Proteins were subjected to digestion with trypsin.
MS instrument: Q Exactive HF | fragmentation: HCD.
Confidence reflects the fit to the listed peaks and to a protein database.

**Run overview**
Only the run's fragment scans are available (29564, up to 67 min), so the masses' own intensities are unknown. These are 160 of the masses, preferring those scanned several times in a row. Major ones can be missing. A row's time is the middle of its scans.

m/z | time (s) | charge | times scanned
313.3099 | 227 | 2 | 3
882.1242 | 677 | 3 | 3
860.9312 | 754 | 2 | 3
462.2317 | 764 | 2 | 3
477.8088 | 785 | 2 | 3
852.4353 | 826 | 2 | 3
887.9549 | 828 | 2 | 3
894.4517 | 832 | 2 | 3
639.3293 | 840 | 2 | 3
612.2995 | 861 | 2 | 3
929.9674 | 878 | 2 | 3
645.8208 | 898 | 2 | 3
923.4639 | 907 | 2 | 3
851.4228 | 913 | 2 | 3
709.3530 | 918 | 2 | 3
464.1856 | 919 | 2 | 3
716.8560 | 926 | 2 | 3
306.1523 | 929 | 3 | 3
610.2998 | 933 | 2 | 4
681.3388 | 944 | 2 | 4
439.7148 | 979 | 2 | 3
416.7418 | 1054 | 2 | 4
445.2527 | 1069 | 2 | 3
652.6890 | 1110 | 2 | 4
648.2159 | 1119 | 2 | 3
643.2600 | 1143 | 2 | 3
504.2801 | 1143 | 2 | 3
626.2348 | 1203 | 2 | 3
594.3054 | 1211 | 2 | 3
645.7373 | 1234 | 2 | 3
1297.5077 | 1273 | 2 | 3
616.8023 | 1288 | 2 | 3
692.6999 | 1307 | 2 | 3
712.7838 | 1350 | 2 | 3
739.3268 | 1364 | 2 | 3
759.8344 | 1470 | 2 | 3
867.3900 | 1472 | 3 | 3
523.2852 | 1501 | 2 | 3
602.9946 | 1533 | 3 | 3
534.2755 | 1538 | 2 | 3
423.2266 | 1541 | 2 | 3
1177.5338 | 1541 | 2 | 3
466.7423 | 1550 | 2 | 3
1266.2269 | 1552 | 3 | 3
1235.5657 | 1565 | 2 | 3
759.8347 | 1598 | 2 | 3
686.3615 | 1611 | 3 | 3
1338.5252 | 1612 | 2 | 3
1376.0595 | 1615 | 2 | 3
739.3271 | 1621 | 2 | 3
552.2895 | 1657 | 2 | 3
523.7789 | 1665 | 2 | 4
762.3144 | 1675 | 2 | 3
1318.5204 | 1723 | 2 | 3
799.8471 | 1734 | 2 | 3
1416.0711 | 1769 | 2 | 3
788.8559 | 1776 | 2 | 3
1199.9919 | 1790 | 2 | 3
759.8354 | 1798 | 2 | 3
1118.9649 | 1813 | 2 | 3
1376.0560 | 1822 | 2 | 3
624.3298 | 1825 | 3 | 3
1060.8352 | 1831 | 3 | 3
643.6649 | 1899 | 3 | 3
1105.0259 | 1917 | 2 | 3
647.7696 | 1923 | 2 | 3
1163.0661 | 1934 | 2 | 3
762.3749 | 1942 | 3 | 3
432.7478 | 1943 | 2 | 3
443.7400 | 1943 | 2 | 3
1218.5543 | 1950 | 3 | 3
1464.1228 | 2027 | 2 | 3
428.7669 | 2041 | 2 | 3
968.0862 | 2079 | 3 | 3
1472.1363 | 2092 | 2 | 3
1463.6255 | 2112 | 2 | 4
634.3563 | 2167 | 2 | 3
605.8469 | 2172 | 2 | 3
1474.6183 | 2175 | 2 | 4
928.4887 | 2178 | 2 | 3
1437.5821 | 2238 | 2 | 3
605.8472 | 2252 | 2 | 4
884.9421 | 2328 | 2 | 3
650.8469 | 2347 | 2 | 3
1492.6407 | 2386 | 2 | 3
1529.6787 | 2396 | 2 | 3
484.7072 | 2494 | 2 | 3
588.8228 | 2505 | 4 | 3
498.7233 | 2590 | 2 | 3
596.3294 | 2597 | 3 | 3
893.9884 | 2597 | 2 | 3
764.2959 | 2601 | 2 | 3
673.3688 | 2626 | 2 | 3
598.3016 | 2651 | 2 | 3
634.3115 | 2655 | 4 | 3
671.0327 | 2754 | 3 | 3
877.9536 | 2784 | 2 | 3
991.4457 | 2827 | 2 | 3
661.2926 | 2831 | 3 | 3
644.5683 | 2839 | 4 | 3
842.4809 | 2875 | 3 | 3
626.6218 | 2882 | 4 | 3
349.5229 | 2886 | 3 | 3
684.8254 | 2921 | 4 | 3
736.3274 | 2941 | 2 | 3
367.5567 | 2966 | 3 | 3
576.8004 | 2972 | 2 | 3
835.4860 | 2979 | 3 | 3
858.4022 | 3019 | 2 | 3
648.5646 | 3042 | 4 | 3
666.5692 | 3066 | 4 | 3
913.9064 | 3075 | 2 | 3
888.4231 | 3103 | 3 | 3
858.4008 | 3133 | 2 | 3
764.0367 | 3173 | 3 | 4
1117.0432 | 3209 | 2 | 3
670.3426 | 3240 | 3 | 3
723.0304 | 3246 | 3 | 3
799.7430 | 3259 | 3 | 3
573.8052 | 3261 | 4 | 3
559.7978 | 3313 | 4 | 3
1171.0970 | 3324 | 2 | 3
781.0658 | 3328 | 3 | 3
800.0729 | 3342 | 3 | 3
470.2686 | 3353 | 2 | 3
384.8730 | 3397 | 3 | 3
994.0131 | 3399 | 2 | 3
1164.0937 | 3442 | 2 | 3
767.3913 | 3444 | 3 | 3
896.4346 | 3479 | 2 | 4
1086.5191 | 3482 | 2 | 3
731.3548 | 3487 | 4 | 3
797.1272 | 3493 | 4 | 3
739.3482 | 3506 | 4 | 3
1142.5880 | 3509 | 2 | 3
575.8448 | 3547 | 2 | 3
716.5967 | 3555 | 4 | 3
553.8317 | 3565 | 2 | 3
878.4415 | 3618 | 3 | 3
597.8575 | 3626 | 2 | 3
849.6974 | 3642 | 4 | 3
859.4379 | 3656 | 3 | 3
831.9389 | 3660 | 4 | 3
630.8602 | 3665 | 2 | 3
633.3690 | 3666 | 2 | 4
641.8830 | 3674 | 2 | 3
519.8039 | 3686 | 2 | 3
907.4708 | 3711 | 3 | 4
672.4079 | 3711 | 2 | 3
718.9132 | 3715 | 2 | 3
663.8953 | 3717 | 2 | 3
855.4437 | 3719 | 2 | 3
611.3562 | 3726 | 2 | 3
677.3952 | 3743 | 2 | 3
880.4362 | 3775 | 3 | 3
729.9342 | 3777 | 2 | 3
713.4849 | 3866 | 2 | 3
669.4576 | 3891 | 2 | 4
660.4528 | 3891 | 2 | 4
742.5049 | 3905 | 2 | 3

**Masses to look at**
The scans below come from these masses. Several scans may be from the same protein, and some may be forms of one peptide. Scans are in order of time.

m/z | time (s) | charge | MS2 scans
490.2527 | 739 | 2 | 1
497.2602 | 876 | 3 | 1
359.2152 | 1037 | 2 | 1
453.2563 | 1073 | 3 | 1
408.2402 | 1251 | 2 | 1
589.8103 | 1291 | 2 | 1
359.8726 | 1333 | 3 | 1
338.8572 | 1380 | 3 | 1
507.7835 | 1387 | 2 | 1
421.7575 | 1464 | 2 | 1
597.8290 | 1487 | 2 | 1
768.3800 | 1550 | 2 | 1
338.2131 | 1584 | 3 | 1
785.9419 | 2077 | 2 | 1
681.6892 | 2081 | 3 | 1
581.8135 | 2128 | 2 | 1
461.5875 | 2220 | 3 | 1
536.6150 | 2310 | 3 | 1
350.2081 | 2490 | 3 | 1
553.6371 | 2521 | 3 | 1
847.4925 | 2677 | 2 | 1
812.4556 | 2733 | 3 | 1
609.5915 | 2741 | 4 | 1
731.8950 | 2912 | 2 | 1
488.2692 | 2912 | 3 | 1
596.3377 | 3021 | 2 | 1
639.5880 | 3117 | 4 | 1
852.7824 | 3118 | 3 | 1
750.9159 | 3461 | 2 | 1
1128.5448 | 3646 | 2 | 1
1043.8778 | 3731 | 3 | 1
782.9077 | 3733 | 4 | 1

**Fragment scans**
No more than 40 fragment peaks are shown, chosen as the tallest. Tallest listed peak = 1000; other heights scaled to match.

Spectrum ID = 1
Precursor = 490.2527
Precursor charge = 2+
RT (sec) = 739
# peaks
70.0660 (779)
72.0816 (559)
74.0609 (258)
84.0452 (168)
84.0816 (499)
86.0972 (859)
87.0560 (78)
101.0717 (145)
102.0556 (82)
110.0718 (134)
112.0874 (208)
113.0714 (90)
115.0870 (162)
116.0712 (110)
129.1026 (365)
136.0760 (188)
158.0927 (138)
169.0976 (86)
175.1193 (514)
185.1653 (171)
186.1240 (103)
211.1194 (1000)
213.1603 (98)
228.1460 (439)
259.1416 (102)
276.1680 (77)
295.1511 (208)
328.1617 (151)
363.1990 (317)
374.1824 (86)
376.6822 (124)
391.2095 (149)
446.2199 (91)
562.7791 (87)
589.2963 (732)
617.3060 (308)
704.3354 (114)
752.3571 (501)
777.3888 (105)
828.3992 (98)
Peptide: ARYPESTR, probability 99%
Annotated peaks: 175.12 -> y1 | 276.17 -> y2 | 363.20 -> y3 | 589.30 -> y5 | 295.15 -> y5++ | 752.36 -> y6 | 376.68 -> y6++ | 228.15 -> b2 | 391.21 -> b3 | 617.31 -> b5 | 704.34 -> b6 | 158.09 -> y1-NH3 | 259.14 -> y2-NH3 | 446.22 -> y7-NH3++ | 211.12 -> b2-NH3 | 374.18 -> b3-NH3 | 70.07 -> Imm-P | 74.06 -> Imm-T | 84.05 -> Imm-E-H2O | 102.06 -> Imm-E | 112.09 -> Imm-R-NH3 | 136.08 -> Imm-Y

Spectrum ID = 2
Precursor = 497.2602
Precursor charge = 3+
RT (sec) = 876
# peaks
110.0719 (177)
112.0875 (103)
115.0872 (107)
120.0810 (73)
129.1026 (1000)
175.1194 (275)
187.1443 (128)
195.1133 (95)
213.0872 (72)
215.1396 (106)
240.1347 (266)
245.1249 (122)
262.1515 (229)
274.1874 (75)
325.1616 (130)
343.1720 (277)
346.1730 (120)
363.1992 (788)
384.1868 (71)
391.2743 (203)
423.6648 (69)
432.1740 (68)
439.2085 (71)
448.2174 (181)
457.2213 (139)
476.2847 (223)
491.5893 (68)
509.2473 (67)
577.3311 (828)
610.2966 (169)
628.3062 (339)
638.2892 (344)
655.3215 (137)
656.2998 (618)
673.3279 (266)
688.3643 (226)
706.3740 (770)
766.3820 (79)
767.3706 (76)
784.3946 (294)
Peptide: EGRPSEKETLTSR, probability 99%
Annotated peaks: 175.12 -> y1 | 262.15 -> y2 | 363.20 -> y3 | 476.28 -> y4 | 577.33 -> y5 | 706.37 -> y6 | 343.17 -> b3 | 656.30 -> b6 | 784.39 -> b7 | 457.22 -> b8++ | 245.12 -> y2-NH3 | 346.17 -> y3-NH3 | 688.36 -> y6-H2O | 325.16 -> b3-H2O | 509.25 -> b5-H2O | 638.29 -> b6-H2O | 766.38 -> b7-H2O | 767.37 -> b7-NH3 | 384.19 -> b7-NH3++ | 448.22 -> b8-H2O++ | 628.31 -> a6 | 187.14 -> internal-TL-CO | 215.14 -> internal-TL | 112.09 -> Imm-R-NH3

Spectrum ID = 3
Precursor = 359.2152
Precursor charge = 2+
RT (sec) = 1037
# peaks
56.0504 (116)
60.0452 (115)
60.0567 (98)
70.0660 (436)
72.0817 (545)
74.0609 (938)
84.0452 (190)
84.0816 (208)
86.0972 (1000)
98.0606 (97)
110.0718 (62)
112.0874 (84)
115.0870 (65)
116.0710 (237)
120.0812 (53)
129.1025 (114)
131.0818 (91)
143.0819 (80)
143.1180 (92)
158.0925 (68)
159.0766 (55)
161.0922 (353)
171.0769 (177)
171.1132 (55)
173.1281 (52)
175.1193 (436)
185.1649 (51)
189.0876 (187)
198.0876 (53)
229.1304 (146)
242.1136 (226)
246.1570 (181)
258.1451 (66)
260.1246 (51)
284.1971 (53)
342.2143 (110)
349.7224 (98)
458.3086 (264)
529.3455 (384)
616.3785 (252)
Peptide: TSAVLAR, probability 98%
Annotated peaks: 175.12 -> y1 | 246.16 -> y2 | 458.31 -> y4 | 529.35 -> y5 | 616.38 -> y6 | 189.09 -> b2 | 260.12 -> b3 | 158.09 -> y1-NH3 | 229.13 -> y2-NH3 | 342.21 -> y3-NH3 | 171.08 -> b2-H2O | 242.11 -> b3-H2O | 74.06 -> a1 | 161.09 -> a2 | 131.08 -> internal-SA-CO | 143.12 -> internal-AV-CO | 159.08 -> internal-SA | 171.11 -> internal-AV | 258.15 -> internal-SAV | 284.20 -> internal-AVL | 60.05 -> Imm-S | 72.08 -> Imm-V | 86.10 -> Imm-L/I | 112.09 -> Imm-R-NH3

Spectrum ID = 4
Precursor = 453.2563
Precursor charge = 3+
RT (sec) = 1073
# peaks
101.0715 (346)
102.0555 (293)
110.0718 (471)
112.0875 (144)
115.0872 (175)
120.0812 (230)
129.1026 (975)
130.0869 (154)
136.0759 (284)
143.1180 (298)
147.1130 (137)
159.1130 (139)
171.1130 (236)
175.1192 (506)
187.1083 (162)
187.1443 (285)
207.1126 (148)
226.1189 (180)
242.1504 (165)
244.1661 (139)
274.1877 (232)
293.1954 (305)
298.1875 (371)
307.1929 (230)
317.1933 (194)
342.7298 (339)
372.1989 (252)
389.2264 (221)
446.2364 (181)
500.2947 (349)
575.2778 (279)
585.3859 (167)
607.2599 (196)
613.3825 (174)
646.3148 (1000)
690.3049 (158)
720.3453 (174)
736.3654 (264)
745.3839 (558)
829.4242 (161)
Peptide: RSAGKIVAEEAAR, probability 99%
Annotated peaks: 175.12 -> y1 | 317.19 -> y3 | 446.24 -> y4 | 575.28 -> y5 | 646.31 -> y6 | 745.38 -> y7 | 372.20 -> b4 | 500.29 -> b5 | 613.38 -> b6 | 307.19 -> b6++ | 298.19 -> b6-H2O++ | 585.39 -> a6 | 102.06 -> Imm-E | 112.09 -> Imm-R-NH3

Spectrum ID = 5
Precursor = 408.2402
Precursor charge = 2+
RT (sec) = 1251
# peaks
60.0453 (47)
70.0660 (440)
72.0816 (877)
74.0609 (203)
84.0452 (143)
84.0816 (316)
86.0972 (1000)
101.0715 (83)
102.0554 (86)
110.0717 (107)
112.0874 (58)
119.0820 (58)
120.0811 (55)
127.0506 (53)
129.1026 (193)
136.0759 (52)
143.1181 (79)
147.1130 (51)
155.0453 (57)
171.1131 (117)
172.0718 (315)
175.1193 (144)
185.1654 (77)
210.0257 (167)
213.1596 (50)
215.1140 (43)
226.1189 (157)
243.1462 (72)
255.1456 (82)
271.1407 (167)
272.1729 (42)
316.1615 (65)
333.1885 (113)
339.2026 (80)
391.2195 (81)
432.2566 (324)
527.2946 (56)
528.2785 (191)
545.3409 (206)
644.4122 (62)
Peptide: GNVIVTGR, probability 99%
Annotated peaks: 175.12 -> y1 | 333.19 -> y3 | 432.26 -> y4 | 545.34 -> y5 | 644.41 -> y6 | 172.07 -> b2 | 271.14 -> b3 | 215.11 -> y2-NH3 | 316.16 -> y3-NH3 | 155.05 -> b2-NH3 | 243.15 -> a3 | 185.17 -> internal-VI-CO | 213.16 -> internal-VI | 72.08 -> Imm-V | 74.06 -> Imm-T | 86.10 -> Imm-L/I | 112.09 -> Imm-R-NH3

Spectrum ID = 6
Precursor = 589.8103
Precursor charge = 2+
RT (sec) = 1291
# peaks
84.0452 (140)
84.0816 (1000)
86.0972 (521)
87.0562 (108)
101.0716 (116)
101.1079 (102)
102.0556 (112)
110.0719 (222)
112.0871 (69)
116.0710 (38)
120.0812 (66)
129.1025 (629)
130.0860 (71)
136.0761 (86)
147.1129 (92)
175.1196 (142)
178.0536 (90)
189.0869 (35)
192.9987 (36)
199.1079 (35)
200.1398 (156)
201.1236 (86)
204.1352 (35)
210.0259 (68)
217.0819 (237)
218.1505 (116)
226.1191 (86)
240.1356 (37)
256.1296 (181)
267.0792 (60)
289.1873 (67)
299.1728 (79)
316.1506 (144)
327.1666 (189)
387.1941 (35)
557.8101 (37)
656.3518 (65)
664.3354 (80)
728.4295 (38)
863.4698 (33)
Peptide: TDVAKAVEAM[+15.9949]K, probability 90%
Annotated peaks: 147.11 -> y1 | 664.34 -> y6 | 863.47 -> y8 | 217.08 -> b2 | 316.15 -> b3 | 129.10 -> y1-H2O | 130.09 -> y1-NH3 | 728.43 -> y7-CH4SO | 189.09 -> a2 | 557.81 -> p-CH4SO++ | 84.05 -> Imm-E-H2O | 84.08 -> Imm-K-NH3 | 101.11 -> Imm-K | 102.06 -> Imm-E

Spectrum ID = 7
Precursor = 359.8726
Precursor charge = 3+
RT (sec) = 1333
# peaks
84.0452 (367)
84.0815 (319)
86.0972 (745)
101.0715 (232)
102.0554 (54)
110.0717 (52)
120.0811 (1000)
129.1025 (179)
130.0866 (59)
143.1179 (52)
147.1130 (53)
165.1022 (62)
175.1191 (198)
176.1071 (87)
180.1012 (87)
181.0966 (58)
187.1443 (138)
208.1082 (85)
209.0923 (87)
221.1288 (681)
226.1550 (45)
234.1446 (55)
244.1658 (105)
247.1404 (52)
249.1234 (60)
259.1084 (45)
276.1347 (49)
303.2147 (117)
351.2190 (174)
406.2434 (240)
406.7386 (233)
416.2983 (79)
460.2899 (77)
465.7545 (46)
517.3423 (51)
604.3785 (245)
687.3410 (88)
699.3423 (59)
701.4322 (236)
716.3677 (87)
Peptide: TFQPSTIKR, probability 99%
Annotated peaks: 175.12 -> y1 | 303.21 -> y2 | 416.30 -> y3 | 517.34 -> y4 | 604.38 -> y5 | 701.43 -> y6 | 351.22 -> y6++ | 249.12 -> b2 | 406.24 -> y7-H2O++ | 406.74 -> y7-NH3++ | 221.13 -> a2 | 276.13 -> internal-FQ | 84.05 -> Imm-Q-NH3 | 84.08 -> Imm-K-NH3 | 86.10 -> Imm-L/I | 101.07 -> Imm-Q | 120.08 -> Imm-F

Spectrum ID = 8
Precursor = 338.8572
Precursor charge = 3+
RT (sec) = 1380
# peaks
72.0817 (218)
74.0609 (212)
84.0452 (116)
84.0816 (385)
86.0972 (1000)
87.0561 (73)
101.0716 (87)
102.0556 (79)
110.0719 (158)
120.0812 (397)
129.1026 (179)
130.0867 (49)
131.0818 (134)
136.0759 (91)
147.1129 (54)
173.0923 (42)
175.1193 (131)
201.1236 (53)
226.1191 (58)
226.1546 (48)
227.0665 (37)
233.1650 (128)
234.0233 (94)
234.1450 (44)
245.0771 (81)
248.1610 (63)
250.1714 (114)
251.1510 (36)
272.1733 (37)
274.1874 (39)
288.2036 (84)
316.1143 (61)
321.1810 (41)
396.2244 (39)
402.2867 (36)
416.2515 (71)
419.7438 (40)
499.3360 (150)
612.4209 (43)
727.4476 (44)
Peptide: SAEDLPKVR, probability 99%
Annotated peaks: 175.12 -> y1 | 274.19 -> y2 | 402.29 -> y3 | 499.34 -> y4 | 250.17 -> y4++ | 612.42 -> y5 | 727.45 -> y6 | 419.74 -> y7-H2O++ | 131.08 -> a2 | 226.15 -> internal-PK | 227.07 -> internal-ED-H2O | 245.08 -> internal-ED | 316.11 -> internal-AED | 72.08 -> Imm-V | 84.05 -> Imm-E-H2O | 84.08 -> Imm-K-NH3 | 86.10 -> Imm-L/I | 102.06 -> Imm-E

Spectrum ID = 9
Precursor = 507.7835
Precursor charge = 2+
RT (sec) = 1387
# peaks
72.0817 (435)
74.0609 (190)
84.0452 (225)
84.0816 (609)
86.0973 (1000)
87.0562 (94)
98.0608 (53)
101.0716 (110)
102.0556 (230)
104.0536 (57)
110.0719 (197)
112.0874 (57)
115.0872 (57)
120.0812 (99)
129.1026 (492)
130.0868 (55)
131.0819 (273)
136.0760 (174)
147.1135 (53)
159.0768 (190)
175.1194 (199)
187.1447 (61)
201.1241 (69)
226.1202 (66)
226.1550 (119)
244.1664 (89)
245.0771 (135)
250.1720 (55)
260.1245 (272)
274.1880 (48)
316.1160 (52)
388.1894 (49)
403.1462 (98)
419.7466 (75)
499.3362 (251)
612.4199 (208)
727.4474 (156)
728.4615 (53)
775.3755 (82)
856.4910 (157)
Same neutral mass as scan 8, in a different charge state and at about the same time. Recurring here: scan 8's y1, y2, y4, y4++, y5 and y6.
Peptide: SAEDLPKVR, probability 99%
Annotated peaks: 175.12 -> y1 | 274.19 -> y2 | 499.34 -> y4 | 250.17 -> y4++ | 612.42 -> y5 | 727.45 -> y6 | 856.49 -> y7 | 159.08 -> b2 | 403.15 -> b4 | 419.75 -> y7-H2O++ | 131.08 -> a2 | 260.12 -> a3 | 226.16 -> internal-PK | 245.08 -> internal-ED | 316.12 -> internal-AED | 72.08 -> Imm-V | 84.05 -> Imm-E-H2O | 84.08 -> Imm-K-NH3 | 86.10 -> Imm-L/I | 102.06 -> Imm-E | 112.09 -> Imm-R-NH3

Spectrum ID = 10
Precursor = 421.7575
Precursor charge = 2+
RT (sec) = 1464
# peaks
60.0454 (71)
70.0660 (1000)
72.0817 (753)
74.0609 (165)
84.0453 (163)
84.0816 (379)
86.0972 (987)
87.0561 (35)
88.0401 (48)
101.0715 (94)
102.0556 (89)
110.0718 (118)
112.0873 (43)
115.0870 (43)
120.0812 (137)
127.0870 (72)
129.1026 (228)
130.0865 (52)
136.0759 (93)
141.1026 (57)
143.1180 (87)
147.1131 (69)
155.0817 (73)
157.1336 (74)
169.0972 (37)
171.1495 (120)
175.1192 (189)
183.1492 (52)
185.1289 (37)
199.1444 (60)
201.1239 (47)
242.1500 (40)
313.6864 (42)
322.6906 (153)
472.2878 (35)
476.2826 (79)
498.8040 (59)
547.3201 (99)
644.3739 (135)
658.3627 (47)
Peptide: VVPATSLR, probability 98%
Annotated peaks: 175.12 -> y1 | 476.28 -> y4 | 547.32 -> y5 | 644.37 -> y6 | 322.69 -> y6++ | 199.14 -> b2 | 313.69 -> y6-H2O++ | 171.15 -> a2 | 141.10 -> internal-PA-CO | 169.10 -> internal-PA | 201.12 -> internal-SL | 60.05 -> Imm-S | 70.07 -> Imm-P | 72.08 -> Imm-V | 74.06 -> Imm-T | 86.10 -> Imm-L/I | 112.09 -> Imm-R-NH3

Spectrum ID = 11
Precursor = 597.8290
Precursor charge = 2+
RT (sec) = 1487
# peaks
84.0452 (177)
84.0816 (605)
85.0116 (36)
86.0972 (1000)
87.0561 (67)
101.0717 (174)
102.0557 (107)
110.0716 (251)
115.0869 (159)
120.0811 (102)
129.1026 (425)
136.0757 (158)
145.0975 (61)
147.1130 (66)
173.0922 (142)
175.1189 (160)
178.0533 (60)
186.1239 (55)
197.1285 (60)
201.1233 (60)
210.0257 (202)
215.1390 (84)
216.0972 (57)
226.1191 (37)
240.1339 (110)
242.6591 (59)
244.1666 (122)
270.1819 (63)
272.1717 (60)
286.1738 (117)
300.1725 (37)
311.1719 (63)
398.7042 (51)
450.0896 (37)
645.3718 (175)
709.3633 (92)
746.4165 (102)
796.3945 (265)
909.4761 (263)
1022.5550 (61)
Peptide: TAILSNEKYR, probability 99%
Annotated peaks: 175.12 -> y1 | 709.36 -> y5 | 796.39 -> y6 | 398.70 -> y6++ | 909.48 -> y7 | 1022.56 -> y8 | 173.09 -> b2 | 286.17 -> b3 | 145.10 -> a2 | 84.05 -> Imm-E-H2O | 84.08 -> Imm-K-NH3 | 86.10 -> Imm-L/I | 87.06 -> Imm-N | 102.06 -> Imm-E | 136.08 -> Imm-Y

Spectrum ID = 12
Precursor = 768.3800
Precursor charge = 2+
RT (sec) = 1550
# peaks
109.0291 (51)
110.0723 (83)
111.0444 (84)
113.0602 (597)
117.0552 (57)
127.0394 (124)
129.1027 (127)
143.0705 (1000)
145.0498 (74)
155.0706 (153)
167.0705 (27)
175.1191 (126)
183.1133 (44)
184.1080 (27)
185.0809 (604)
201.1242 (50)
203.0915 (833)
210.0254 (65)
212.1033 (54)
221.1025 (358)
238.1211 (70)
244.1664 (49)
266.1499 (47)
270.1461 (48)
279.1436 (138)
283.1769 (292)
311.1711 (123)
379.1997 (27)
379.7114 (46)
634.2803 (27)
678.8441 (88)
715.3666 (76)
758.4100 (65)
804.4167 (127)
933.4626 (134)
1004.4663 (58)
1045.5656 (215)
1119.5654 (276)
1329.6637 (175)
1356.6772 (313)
Peptide: [+42.0106]-M[+15.9949]QVSVENTTALER, probability 90%
Annotated peaks: 175.12 -> y1 | 804.42 -> y7 | 933.46 -> y8 | 1119.57 -> y10 | 1329.66 -> y12-NH3

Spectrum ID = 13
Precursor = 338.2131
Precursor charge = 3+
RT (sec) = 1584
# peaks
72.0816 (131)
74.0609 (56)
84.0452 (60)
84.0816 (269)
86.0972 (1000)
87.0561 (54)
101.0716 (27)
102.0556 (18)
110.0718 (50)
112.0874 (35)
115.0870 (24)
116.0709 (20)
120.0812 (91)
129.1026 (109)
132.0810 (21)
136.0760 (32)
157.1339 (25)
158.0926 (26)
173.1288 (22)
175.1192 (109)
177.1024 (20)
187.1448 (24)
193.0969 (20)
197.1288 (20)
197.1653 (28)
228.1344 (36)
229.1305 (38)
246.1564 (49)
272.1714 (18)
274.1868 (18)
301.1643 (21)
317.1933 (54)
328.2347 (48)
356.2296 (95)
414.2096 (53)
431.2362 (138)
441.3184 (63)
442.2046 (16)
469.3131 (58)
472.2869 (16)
Peptide: KGGILINAAR, probability 99%
Annotated peaks: 175.12 -> y1 | 246.16 -> y2 | 317.19 -> y3 | 431.24 -> y4 | 356.23 -> b4 | 469.31 -> b5 | 158.09 -> y1-NH3 | 229.13 -> y2-NH3 | 414.21 -> y4-NH3 | 328.23 -> a4 | 441.32 -> a5 | 228.13 -> internal-IN | 84.08 -> Imm-K-NH3 | 86.10 -> Imm-L/I | 87.06 -> Imm-N | 112.09 -> Imm-R-NH3

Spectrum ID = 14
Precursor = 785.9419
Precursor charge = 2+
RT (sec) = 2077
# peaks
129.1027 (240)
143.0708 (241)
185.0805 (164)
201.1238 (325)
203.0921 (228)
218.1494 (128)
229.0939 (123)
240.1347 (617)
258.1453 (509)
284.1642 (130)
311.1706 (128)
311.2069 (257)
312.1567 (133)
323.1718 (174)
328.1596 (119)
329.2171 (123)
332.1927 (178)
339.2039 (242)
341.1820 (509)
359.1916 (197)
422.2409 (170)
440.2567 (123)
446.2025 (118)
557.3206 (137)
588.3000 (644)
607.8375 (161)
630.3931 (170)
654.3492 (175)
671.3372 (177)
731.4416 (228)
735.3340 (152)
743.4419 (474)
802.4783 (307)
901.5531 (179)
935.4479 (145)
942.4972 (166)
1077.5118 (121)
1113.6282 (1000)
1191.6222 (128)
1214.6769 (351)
Peptide: VGTVTPDVATAVKNAK, probability 99%
Annotated peaks: 218.15 -> y2 | 332.19 -> y3 | 630.39 -> y6 | 731.44 -> y7 | 802.48 -> y8 | 901.55 -> y9 | 1113.63 -> y11 | 557.32 -> y11++ | 1214.68 -> y12 | 607.84 -> y12++ | 258.15 -> b3 | 201.12 -> y2-NH3 | 240.13 -> b3-H2O | 339.20 -> b4-H2O | 129.10 -> a2 | 312.16 -> internal-PDV | 359.19 -> internal-GTVT

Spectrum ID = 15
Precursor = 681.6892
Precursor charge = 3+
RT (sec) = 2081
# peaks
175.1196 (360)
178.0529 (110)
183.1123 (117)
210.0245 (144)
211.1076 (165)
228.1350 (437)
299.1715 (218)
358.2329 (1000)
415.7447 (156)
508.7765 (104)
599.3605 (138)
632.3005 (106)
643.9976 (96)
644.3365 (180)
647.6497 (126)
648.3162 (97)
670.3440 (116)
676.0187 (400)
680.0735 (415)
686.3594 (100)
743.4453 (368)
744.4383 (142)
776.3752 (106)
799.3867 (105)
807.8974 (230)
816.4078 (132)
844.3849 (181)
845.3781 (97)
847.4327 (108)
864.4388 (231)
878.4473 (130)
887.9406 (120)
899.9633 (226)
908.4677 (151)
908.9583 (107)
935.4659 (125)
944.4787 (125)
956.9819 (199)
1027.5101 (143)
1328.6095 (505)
Peptide: LNALNERTDGEDVATLRR, probability 90%
Annotated peaks: 175.12 -> y1 | 358.23 -> y6++ | 415.74 -> y7++ | 508.78 -> y9++ | 816.41 -> y14++ | 908.47 -> y16++ | 644.00 -> y17+++ | 228.14 -> b2 | 299.17 -> b3 | 1027.51 -> b9 | 1328.61 -> b12 | 599.36 -> y5-NH3 | 686.36 -> y12-NH3++ | 807.90 -> y14-NH3++ | 864.44 -> y15-NH3++ | 899.96 -> y16-NH3++ | 956.98 -> y17-NH3++ | 211.11 -> b2-NH3 | 676.02 -> p-NH3+++ | 644.34 -> y17+++ isotope

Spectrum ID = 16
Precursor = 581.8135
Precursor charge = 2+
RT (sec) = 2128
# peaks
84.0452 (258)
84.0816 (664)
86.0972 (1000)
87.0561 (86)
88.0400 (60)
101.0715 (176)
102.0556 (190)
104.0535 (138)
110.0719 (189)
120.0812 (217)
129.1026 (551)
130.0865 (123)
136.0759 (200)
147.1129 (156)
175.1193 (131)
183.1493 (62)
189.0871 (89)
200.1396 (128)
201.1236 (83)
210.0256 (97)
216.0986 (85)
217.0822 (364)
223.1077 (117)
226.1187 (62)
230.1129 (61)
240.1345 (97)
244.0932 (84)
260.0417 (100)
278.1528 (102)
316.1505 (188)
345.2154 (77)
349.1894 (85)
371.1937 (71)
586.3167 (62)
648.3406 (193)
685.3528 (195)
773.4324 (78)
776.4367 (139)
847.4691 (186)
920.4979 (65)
Relative to scan 6, the neutral mass is about 15.99 Da lighter. Recurring here: that scan's b2, b3 and y1. Shifted by that mass: that scan's y6 to 648.34, y8 to 847.47.
Peptide: TDVAKAVEAMK, probability 99%
Annotated peaks: 147.11 -> y1 | 278.15 -> y2 | 349.19 -> y3 | 648.34 -> y6 | 776.44 -> y7 | 847.47 -> y8 | 217.08 -> b2 | 316.15 -> b3 | 586.32 -> b6 | 129.10 -> y1-H2O | 130.09 -> y1-NH3 | 189.09 -> a2 | 371.19 -> internal-AVEA | 84.05 -> Imm-E-H2O | 84.08 -> Imm-K-NH3 | 88.04 -> Imm-D | 102.06 -> Imm-E | 104.05 -> Imm-M

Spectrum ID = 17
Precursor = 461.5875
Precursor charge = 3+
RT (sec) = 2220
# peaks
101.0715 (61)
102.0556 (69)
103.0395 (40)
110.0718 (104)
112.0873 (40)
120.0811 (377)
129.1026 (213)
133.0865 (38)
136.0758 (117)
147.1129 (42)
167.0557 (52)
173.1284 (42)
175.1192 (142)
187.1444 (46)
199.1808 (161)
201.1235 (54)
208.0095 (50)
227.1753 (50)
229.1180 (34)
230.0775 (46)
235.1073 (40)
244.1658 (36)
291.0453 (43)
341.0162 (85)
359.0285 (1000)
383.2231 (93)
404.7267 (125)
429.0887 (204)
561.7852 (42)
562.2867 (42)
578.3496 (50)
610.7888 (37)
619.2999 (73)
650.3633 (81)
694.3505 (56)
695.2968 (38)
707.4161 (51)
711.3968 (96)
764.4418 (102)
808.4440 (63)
Peptide: LLDNYGYKQIR, probability 90%
Annotated peaks: 175.12 -> y1 | 707.42 -> y5 | 764.44 -> y6 | 227.18 -> b2 | 199.18 -> a2 | 101.07 -> Imm-Q | 112.09 -> Imm-R-NH3 | 136.08 -> Imm-Y

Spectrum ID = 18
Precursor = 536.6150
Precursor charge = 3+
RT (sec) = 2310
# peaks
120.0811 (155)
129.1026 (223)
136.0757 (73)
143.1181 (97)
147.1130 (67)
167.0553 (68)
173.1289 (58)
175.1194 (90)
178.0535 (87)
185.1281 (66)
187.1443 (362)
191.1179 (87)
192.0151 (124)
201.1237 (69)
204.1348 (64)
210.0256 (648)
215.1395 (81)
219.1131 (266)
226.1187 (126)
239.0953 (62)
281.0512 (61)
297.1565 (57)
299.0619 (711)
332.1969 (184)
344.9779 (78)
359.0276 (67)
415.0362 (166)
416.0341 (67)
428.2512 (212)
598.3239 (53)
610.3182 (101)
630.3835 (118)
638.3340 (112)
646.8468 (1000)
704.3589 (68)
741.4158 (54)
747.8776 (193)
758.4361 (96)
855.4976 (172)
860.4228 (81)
Peptide: LSDPNQRGALFYAR, probability 90%
Annotated peaks: 175.12 -> y1 | 598.32 -> y10++ | 646.85 -> y11++ | 704.36 -> y12++ | 747.88 -> y13++ | 201.12 -> b2 | 638.33 -> y11-NH3++ | 173.13 -> a2 | 332.20 -> internal-ALF | 120.08 -> Imm-F | 136.08 -> Imm-Y

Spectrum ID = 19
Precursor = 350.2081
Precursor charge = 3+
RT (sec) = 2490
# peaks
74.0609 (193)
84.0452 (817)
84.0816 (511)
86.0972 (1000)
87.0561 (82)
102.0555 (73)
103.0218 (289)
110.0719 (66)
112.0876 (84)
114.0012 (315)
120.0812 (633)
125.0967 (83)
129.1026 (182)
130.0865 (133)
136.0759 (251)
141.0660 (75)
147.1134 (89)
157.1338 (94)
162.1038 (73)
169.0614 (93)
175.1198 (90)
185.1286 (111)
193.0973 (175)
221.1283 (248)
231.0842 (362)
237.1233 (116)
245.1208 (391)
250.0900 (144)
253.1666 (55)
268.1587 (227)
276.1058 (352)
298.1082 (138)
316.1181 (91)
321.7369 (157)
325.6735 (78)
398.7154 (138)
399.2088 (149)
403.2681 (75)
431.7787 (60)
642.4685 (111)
Peptide: EGGYLRILK, probability 98%
Annotated peaks: 147.11 -> y1 | 74.06 -> y1++ | 642.47 -> y5 | 321.74 -> y5++ | 403.27 -> y6++ | 431.78 -> y7++ | 129.10 -> y1-H2O | 130.09 -> y1-NH3 | 169.06 -> b2-H2O | 102.06 -> a1 | 84.05 -> Imm-E-H2O | 84.08 -> Imm-K-NH3 | 86.10 -> Imm-L/I | 112.09 -> Imm-R-NH3 | 136.08 -> Imm-Y

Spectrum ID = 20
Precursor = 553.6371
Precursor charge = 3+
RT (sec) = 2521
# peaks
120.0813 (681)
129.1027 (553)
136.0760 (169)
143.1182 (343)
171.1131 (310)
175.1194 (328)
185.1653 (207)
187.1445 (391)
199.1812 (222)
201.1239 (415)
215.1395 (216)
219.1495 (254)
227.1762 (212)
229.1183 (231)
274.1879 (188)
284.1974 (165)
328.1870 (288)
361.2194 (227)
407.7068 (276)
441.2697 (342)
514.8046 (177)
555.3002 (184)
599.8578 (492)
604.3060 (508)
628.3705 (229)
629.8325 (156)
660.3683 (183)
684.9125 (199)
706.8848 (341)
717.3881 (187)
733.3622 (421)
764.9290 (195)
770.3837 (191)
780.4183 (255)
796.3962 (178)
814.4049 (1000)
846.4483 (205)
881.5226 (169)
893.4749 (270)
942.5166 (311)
Peptide: VFLRPGTGNISINN[+0.9840]R, probability 75%; else VFLRPGTGNISIN[+0.9840]NR, probability 10%
Annotated peaks (top candidate): 175.12 -> y1 | 604.31 -> y5 | 717.39 -> y6 | 706.88 -> y13++ | 780.42 -> y14++ | 942.52 -> b9 | 814.40 -> y7-NH3 | 407.71 -> y7-NH3++ | 219.15 -> a2 | 120.08 -> Imm-F

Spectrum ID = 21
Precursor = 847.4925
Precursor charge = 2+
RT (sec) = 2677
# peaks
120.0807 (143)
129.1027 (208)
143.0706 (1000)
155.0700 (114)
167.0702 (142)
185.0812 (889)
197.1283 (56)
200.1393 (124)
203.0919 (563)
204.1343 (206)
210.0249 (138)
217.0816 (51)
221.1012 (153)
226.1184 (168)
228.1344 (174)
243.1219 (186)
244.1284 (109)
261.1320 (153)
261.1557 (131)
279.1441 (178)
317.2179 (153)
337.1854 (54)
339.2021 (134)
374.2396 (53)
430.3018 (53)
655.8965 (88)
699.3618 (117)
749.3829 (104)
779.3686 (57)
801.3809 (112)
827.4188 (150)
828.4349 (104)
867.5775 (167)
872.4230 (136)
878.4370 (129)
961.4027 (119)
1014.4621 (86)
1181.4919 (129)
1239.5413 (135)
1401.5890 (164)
Peptide: AVVDK[+57.0215]EQPQLVILGK, probability 20%; else AVVDKE[+57.0215]QPQLVILGK, probability 5%
Annotated peaks (top candidate): 204.13 -> y2 | 317.22 -> y3 | 430.30 -> y4 | 867.58 -> y8 | 699.36 -> b6 | 827.42 -> b7 | 129.10 -> y1-H2O

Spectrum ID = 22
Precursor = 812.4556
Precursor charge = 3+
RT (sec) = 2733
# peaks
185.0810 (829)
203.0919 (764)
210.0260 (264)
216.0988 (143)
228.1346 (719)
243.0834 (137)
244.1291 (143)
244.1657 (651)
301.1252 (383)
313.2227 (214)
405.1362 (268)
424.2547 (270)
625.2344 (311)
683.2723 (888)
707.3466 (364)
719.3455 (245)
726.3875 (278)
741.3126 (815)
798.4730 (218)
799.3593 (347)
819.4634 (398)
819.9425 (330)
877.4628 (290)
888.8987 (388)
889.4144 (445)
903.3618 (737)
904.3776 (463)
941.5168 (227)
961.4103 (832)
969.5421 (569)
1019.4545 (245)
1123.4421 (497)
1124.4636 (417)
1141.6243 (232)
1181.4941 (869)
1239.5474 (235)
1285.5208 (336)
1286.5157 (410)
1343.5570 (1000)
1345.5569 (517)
Peptide: AGVITLKDPTNALATPKDIASNPK, probability 60%
Annotated peaks: 244.17 -> y2 | 969.54 -> y9 | 1141.62 -> y11 | 228.13 -> b3 | 798.47 -> b8 | 424.25 -> b5-H2O

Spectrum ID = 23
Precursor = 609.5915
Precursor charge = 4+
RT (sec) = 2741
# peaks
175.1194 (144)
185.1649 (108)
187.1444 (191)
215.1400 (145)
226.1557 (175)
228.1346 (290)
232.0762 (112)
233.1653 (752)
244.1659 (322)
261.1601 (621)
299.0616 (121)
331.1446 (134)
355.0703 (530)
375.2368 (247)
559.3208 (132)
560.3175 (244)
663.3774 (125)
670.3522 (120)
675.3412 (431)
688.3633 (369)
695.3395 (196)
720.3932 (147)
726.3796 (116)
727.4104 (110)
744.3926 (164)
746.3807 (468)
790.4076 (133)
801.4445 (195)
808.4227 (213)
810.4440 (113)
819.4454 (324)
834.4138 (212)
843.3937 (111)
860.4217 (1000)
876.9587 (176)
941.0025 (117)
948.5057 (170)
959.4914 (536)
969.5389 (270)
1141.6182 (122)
Peptide: AGVITLKDPTNALATPKDIASNPK, probability 90%
Annotated peaks: 244.17 -> y2 | 744.39 -> y7 | 969.54 -> y9 | 1141.62 -> y11 | 663.38 -> y13++ | 720.39 -> y14++ | 819.45 -> y16++ | 876.96 -> y17++ | 941.00 -> y18++ | 228.13 -> b3 | 226.16 -> y2-H2O | 726.38 -> y7-H2O | 810.44 -> y16-H2O++

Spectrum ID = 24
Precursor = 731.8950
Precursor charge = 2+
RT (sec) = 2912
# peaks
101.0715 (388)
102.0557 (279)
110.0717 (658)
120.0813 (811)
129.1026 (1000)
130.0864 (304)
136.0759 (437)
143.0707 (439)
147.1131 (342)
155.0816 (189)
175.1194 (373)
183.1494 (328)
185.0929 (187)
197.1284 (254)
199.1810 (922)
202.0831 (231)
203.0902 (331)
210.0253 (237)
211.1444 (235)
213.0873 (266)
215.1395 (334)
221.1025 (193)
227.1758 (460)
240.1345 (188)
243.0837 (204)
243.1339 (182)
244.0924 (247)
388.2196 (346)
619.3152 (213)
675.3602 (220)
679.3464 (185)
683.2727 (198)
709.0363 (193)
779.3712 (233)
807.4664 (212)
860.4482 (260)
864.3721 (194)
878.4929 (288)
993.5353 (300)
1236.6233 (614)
Peptide: LLDQDAYDRLIK, probability 99%
Annotated peaks: 147.11 -> y1 | 807.47 -> y6 | 993.54 -> y8 | 1236.62 -> y10 | 675.36 -> y11++ | 227.18 -> b2 | 129.10 -> y1-H2O | 130.09 -> y1-NH3 | 199.18 -> a2 | 101.07 -> Imm-Q | 136.08 -> Imm-Y

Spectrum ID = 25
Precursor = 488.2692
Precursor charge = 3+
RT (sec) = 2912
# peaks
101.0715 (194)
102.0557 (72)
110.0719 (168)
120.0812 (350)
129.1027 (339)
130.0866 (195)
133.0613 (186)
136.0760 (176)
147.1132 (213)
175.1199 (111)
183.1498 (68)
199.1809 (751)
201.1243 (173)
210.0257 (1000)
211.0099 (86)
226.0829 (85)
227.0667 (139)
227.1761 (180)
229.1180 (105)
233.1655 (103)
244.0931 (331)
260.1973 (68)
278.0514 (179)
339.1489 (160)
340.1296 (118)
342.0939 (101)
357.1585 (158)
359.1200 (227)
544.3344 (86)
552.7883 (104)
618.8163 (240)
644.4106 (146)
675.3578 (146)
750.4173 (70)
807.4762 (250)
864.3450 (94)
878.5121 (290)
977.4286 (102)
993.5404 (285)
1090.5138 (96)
Same neutral mass as scan 24, in a different charge state and at about the same time. Shared peaks include scan 24's b2, y1, y6, y8 and y11++.
Peptide: LLDQDAYDRLIK, probability 99%
Annotated peaks: 147.11 -> y1 | 260.20 -> y2 | 644.41 -> y5 | 807.48 -> y6 | 878.51 -> y7 | 993.54 -> y8 | 618.82 -> y10++ | 675.36 -> y11++ | 227.18 -> b2 | 1090.51 -> b9 | 129.10 -> y1-H2O | 130.09 -> y1-NH3 | 552.79 -> y9-NH3++ | 199.18 -> a2 | 359.12 -> internal-DQD | 101.07 -> Imm-Q | 136.08 -> Imm-Y

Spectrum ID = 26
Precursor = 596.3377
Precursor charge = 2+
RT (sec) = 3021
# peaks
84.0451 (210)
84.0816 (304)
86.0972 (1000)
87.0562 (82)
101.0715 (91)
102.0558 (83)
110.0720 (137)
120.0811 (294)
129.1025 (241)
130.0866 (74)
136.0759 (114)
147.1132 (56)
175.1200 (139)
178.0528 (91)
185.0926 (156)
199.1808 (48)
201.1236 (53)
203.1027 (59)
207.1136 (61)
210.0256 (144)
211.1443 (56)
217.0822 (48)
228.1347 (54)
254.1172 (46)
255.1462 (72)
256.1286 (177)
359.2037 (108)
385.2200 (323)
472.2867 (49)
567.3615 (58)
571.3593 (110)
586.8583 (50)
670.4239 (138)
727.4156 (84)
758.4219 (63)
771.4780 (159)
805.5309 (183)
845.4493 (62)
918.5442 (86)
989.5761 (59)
Peptide: TTAFTVVIPSR, probability 99%
Annotated peaks: 175.12 -> y1 | 359.20 -> y3 | 472.29 -> y4 | 571.36 -> y5 | 670.42 -> y6 | 771.48 -> y7 | 918.54 -> y8 | 989.58 -> y9 | 203.10 -> b2 | 185.09 -> b2-H2O | 256.13 -> b3-H2O | 201.12 -> internal-TV | 211.14 -> internal-IP | 86.10 -> Imm-L/I | 120.08 -> Imm-F

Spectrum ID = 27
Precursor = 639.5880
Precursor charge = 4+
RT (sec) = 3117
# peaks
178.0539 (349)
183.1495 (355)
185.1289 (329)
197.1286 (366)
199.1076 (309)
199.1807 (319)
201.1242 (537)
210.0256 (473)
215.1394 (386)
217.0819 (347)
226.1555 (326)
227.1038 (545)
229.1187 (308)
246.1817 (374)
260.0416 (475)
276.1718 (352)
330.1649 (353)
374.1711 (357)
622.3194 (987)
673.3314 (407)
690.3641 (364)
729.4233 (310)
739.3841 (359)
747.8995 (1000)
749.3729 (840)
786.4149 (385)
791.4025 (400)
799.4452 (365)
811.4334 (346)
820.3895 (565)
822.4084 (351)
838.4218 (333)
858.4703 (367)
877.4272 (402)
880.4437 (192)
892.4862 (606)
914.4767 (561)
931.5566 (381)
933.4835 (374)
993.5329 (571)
Peptide: AIC[+57.0215]FKEALQPEFKTYQQQVVK, probability 90%
Annotated peaks: 246.18 -> y2 | 729.42 -> y6 | 892.49 -> y7 | 993.53 -> y8 | 747.90 -> y12++ | 185.13 -> b2 | 933.48 -> b8 | 690.36 -> y11-H2O++ | 739.38 -> y12-NH3++ | 374.17 -> internal-PEF

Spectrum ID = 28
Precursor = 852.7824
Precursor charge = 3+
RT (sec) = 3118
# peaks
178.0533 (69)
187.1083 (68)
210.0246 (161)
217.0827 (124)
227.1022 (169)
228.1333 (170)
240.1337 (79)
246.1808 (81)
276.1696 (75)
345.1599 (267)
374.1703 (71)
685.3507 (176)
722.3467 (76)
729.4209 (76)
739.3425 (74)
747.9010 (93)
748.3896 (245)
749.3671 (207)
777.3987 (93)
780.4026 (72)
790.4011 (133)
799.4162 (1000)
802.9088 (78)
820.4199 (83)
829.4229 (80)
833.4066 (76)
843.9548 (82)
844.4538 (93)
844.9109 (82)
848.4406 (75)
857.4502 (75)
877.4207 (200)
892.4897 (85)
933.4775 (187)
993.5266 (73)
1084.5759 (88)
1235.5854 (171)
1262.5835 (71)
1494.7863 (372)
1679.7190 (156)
Peptide: AIC[+57.0215]FKEALQPEFKTYQQQVVK with an M+1 precursor, probability 90%
Annotated peaks: 246.18 -> y2 | 729.42 -> y6 | 892.49 -> y7 | 993.53 -> y8 | 1494.79 -> y12 | 747.90 -> y12++ | 345.16 -> b3 | 749.37 -> b6 | 933.48 -> b8 | 374.17 -> internal-PEF

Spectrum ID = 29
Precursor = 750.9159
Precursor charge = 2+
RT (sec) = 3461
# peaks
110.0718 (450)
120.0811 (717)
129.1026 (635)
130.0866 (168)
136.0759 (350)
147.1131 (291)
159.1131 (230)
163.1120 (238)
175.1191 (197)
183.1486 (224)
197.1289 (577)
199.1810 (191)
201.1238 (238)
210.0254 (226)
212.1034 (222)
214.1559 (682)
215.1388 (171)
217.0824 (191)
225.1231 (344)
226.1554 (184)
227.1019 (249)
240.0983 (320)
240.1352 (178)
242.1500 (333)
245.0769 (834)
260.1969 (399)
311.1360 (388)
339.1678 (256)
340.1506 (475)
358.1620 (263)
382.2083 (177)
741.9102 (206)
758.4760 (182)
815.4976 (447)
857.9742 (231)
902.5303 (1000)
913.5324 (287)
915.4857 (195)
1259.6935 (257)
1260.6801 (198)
Peptide: QLDELSGGAISAVLK, probability 90%
Annotated peaks: 147.11 -> y1 | 260.20 -> y2 | 758.48 -> y8 | 815.50 -> y9 | 902.53 -> y10 | 1259.69 -> y13 | 242.15 -> b2 | 129.10 -> y1-H2O | 130.09 -> y1-NH3 | 225.12 -> b2-NH3 | 339.17 -> b3-H2O | 340.15 -> b3-NH3 | 214.16 -> a2 | 741.91 -> p-H2O++ | 358.16 -> internal-LDE

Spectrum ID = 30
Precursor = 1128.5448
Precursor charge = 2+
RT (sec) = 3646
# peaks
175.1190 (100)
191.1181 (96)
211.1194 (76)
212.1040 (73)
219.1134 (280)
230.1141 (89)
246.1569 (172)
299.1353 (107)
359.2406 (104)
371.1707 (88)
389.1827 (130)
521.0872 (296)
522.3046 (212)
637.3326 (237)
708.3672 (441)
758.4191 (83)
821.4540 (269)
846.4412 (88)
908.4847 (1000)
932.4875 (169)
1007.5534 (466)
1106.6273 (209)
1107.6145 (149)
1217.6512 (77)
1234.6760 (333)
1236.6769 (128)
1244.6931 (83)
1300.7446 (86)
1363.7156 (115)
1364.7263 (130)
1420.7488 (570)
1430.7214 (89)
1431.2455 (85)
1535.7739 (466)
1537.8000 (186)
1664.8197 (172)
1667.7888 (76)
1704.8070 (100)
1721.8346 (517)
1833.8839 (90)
Peptide: FASTQGDDGEQVVSLAEYLAR, probability 90%
Annotated peaks: 175.12 -> y1 | 246.16 -> y2 | 359.24 -> y3 | 522.30 -> y4 | 1664.82 -> y15 | 1721.83 -> y16 | 219.11 -> b2 | 1704.81 -> y16-NH3 | 389.18 -> b4-H2O | 191.12 -> a2

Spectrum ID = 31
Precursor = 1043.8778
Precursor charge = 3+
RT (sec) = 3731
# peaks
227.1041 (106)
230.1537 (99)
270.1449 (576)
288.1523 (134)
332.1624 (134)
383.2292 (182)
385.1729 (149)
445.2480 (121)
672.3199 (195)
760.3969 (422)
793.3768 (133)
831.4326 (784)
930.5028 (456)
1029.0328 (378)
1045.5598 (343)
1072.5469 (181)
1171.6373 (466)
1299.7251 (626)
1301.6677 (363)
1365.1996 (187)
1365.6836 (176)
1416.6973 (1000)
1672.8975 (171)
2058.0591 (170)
Peptide: LSSIKEEEGVPSAEEMIKQLVAGQEAVTR with an M+1 precursor, probability 90%
Annotated peaks: 760.40 -> y7 | 831.43 -> y8 | 930.50 -> y9 | 1171.64 -> y11 | 1299.73 -> y12 | 1672.90 -> y15 | 1029.03 -> y19++ | 288.15 -> b3 | 1072.55 -> b10 | 793.38 -> b15++ | 270.14 -> b3-H2O | 383.23 -> b4-H2O | 385.17 -> internal-PSAE

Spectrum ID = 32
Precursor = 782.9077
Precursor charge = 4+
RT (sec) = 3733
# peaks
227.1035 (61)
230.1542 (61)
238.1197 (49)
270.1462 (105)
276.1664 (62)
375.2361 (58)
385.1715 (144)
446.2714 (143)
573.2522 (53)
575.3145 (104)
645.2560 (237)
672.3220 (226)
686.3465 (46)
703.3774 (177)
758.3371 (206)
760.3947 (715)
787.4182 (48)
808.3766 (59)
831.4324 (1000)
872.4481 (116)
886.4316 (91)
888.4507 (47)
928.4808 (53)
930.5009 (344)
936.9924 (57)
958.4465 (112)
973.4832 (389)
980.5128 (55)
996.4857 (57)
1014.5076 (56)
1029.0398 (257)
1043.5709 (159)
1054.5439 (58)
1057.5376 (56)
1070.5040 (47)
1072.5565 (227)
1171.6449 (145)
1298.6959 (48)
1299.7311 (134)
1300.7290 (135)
Peptide: LSSIKEEEGVPSAEEMIKQLVAGQEAVTR, probability 99%
Annotated peaks: 276.17 -> y2 | 375.24 -> y3 | 446.27 -> y4 | 575.31 -> y5 | 703.38 -> y6 | 760.39 -> y7 | 831.43 -> y8 | 930.50 -> y9 | 1171.64 -> y11 | 1299.73 -> y12 | 936.99 -> y17++ | 980.51 -> y18++ | 1029.04 -> y19++ | 787.42 -> b7 | 973.48 -> b9 | 1072.56 -> b10 | 686.35 -> y6-NH3 | 928.48 -> y17-NH3++ | 270.15 -> b3-H2O | 1054.54 -> b10-H2O | 385.17 -> internal-PSAE | 645.26 -> internal-PSAEEM | 1300.73 -> y12 isotope

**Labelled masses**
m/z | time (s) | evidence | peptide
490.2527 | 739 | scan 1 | ARYPESTR
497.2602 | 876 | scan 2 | EGRPSEKETLTSR
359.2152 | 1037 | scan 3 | TSAVLAR
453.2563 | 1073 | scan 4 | RSAGKIVAEEAAR
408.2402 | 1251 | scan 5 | GNVIVTGR
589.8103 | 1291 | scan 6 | TDVAKAVEAM[+15.9949]K
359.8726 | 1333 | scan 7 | TFQPSTIKR
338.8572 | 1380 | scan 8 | SAEDLPKVR
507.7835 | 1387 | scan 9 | SAEDLPKVR
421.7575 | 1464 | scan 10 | VVPATSLR
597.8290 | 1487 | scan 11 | TAILSNEKYR
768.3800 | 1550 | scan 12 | [+42.0106]-M[+15.9949]QVSVENTTALER
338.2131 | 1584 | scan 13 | KGGILINAAR
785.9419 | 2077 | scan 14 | VGTVTPDVATAVKNAK
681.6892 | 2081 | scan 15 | LNALNERTDGEDVATLRR
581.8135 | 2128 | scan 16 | TDVAKAVEAMK
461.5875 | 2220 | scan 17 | LLDNYGYKQIR
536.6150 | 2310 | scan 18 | LSDPNQRGALFYAR
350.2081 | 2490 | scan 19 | EGGYLRILK
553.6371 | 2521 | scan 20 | VFLRPGTGNISINN[+0.9840]R (site uncertain)
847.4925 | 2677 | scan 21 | AVVDK[+57.0215]EQPQLVILGK (only a guess)
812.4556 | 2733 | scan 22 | AGVITLKDPTNALATPKDIASNPK (uncertain)
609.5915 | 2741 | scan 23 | AGVITLKDPTNALATPKDIASNPK
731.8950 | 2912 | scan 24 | LLDQDAYDRLIK
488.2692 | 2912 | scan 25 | LLDQDAYDRLIK
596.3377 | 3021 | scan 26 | TTAFTVVIPSR
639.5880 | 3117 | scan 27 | AIC[+57.0215]FKEALQPEFKTYQQQVVK
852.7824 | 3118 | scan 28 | AIC[+57.0215]FKEALQPEFKTYQQQVVK with an M+1 precursor
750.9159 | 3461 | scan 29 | QLDELSGGAISAVLK
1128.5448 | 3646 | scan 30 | FASTQGDDGEQVVSLAEYLAR
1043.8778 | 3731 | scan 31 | LSSIKEEEGVPSAEEMIKQLVAGQEAVTR with an M+1 precursor
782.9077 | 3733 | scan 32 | LSSIKEEEGVPSAEEMIKQLVAGQEAVTR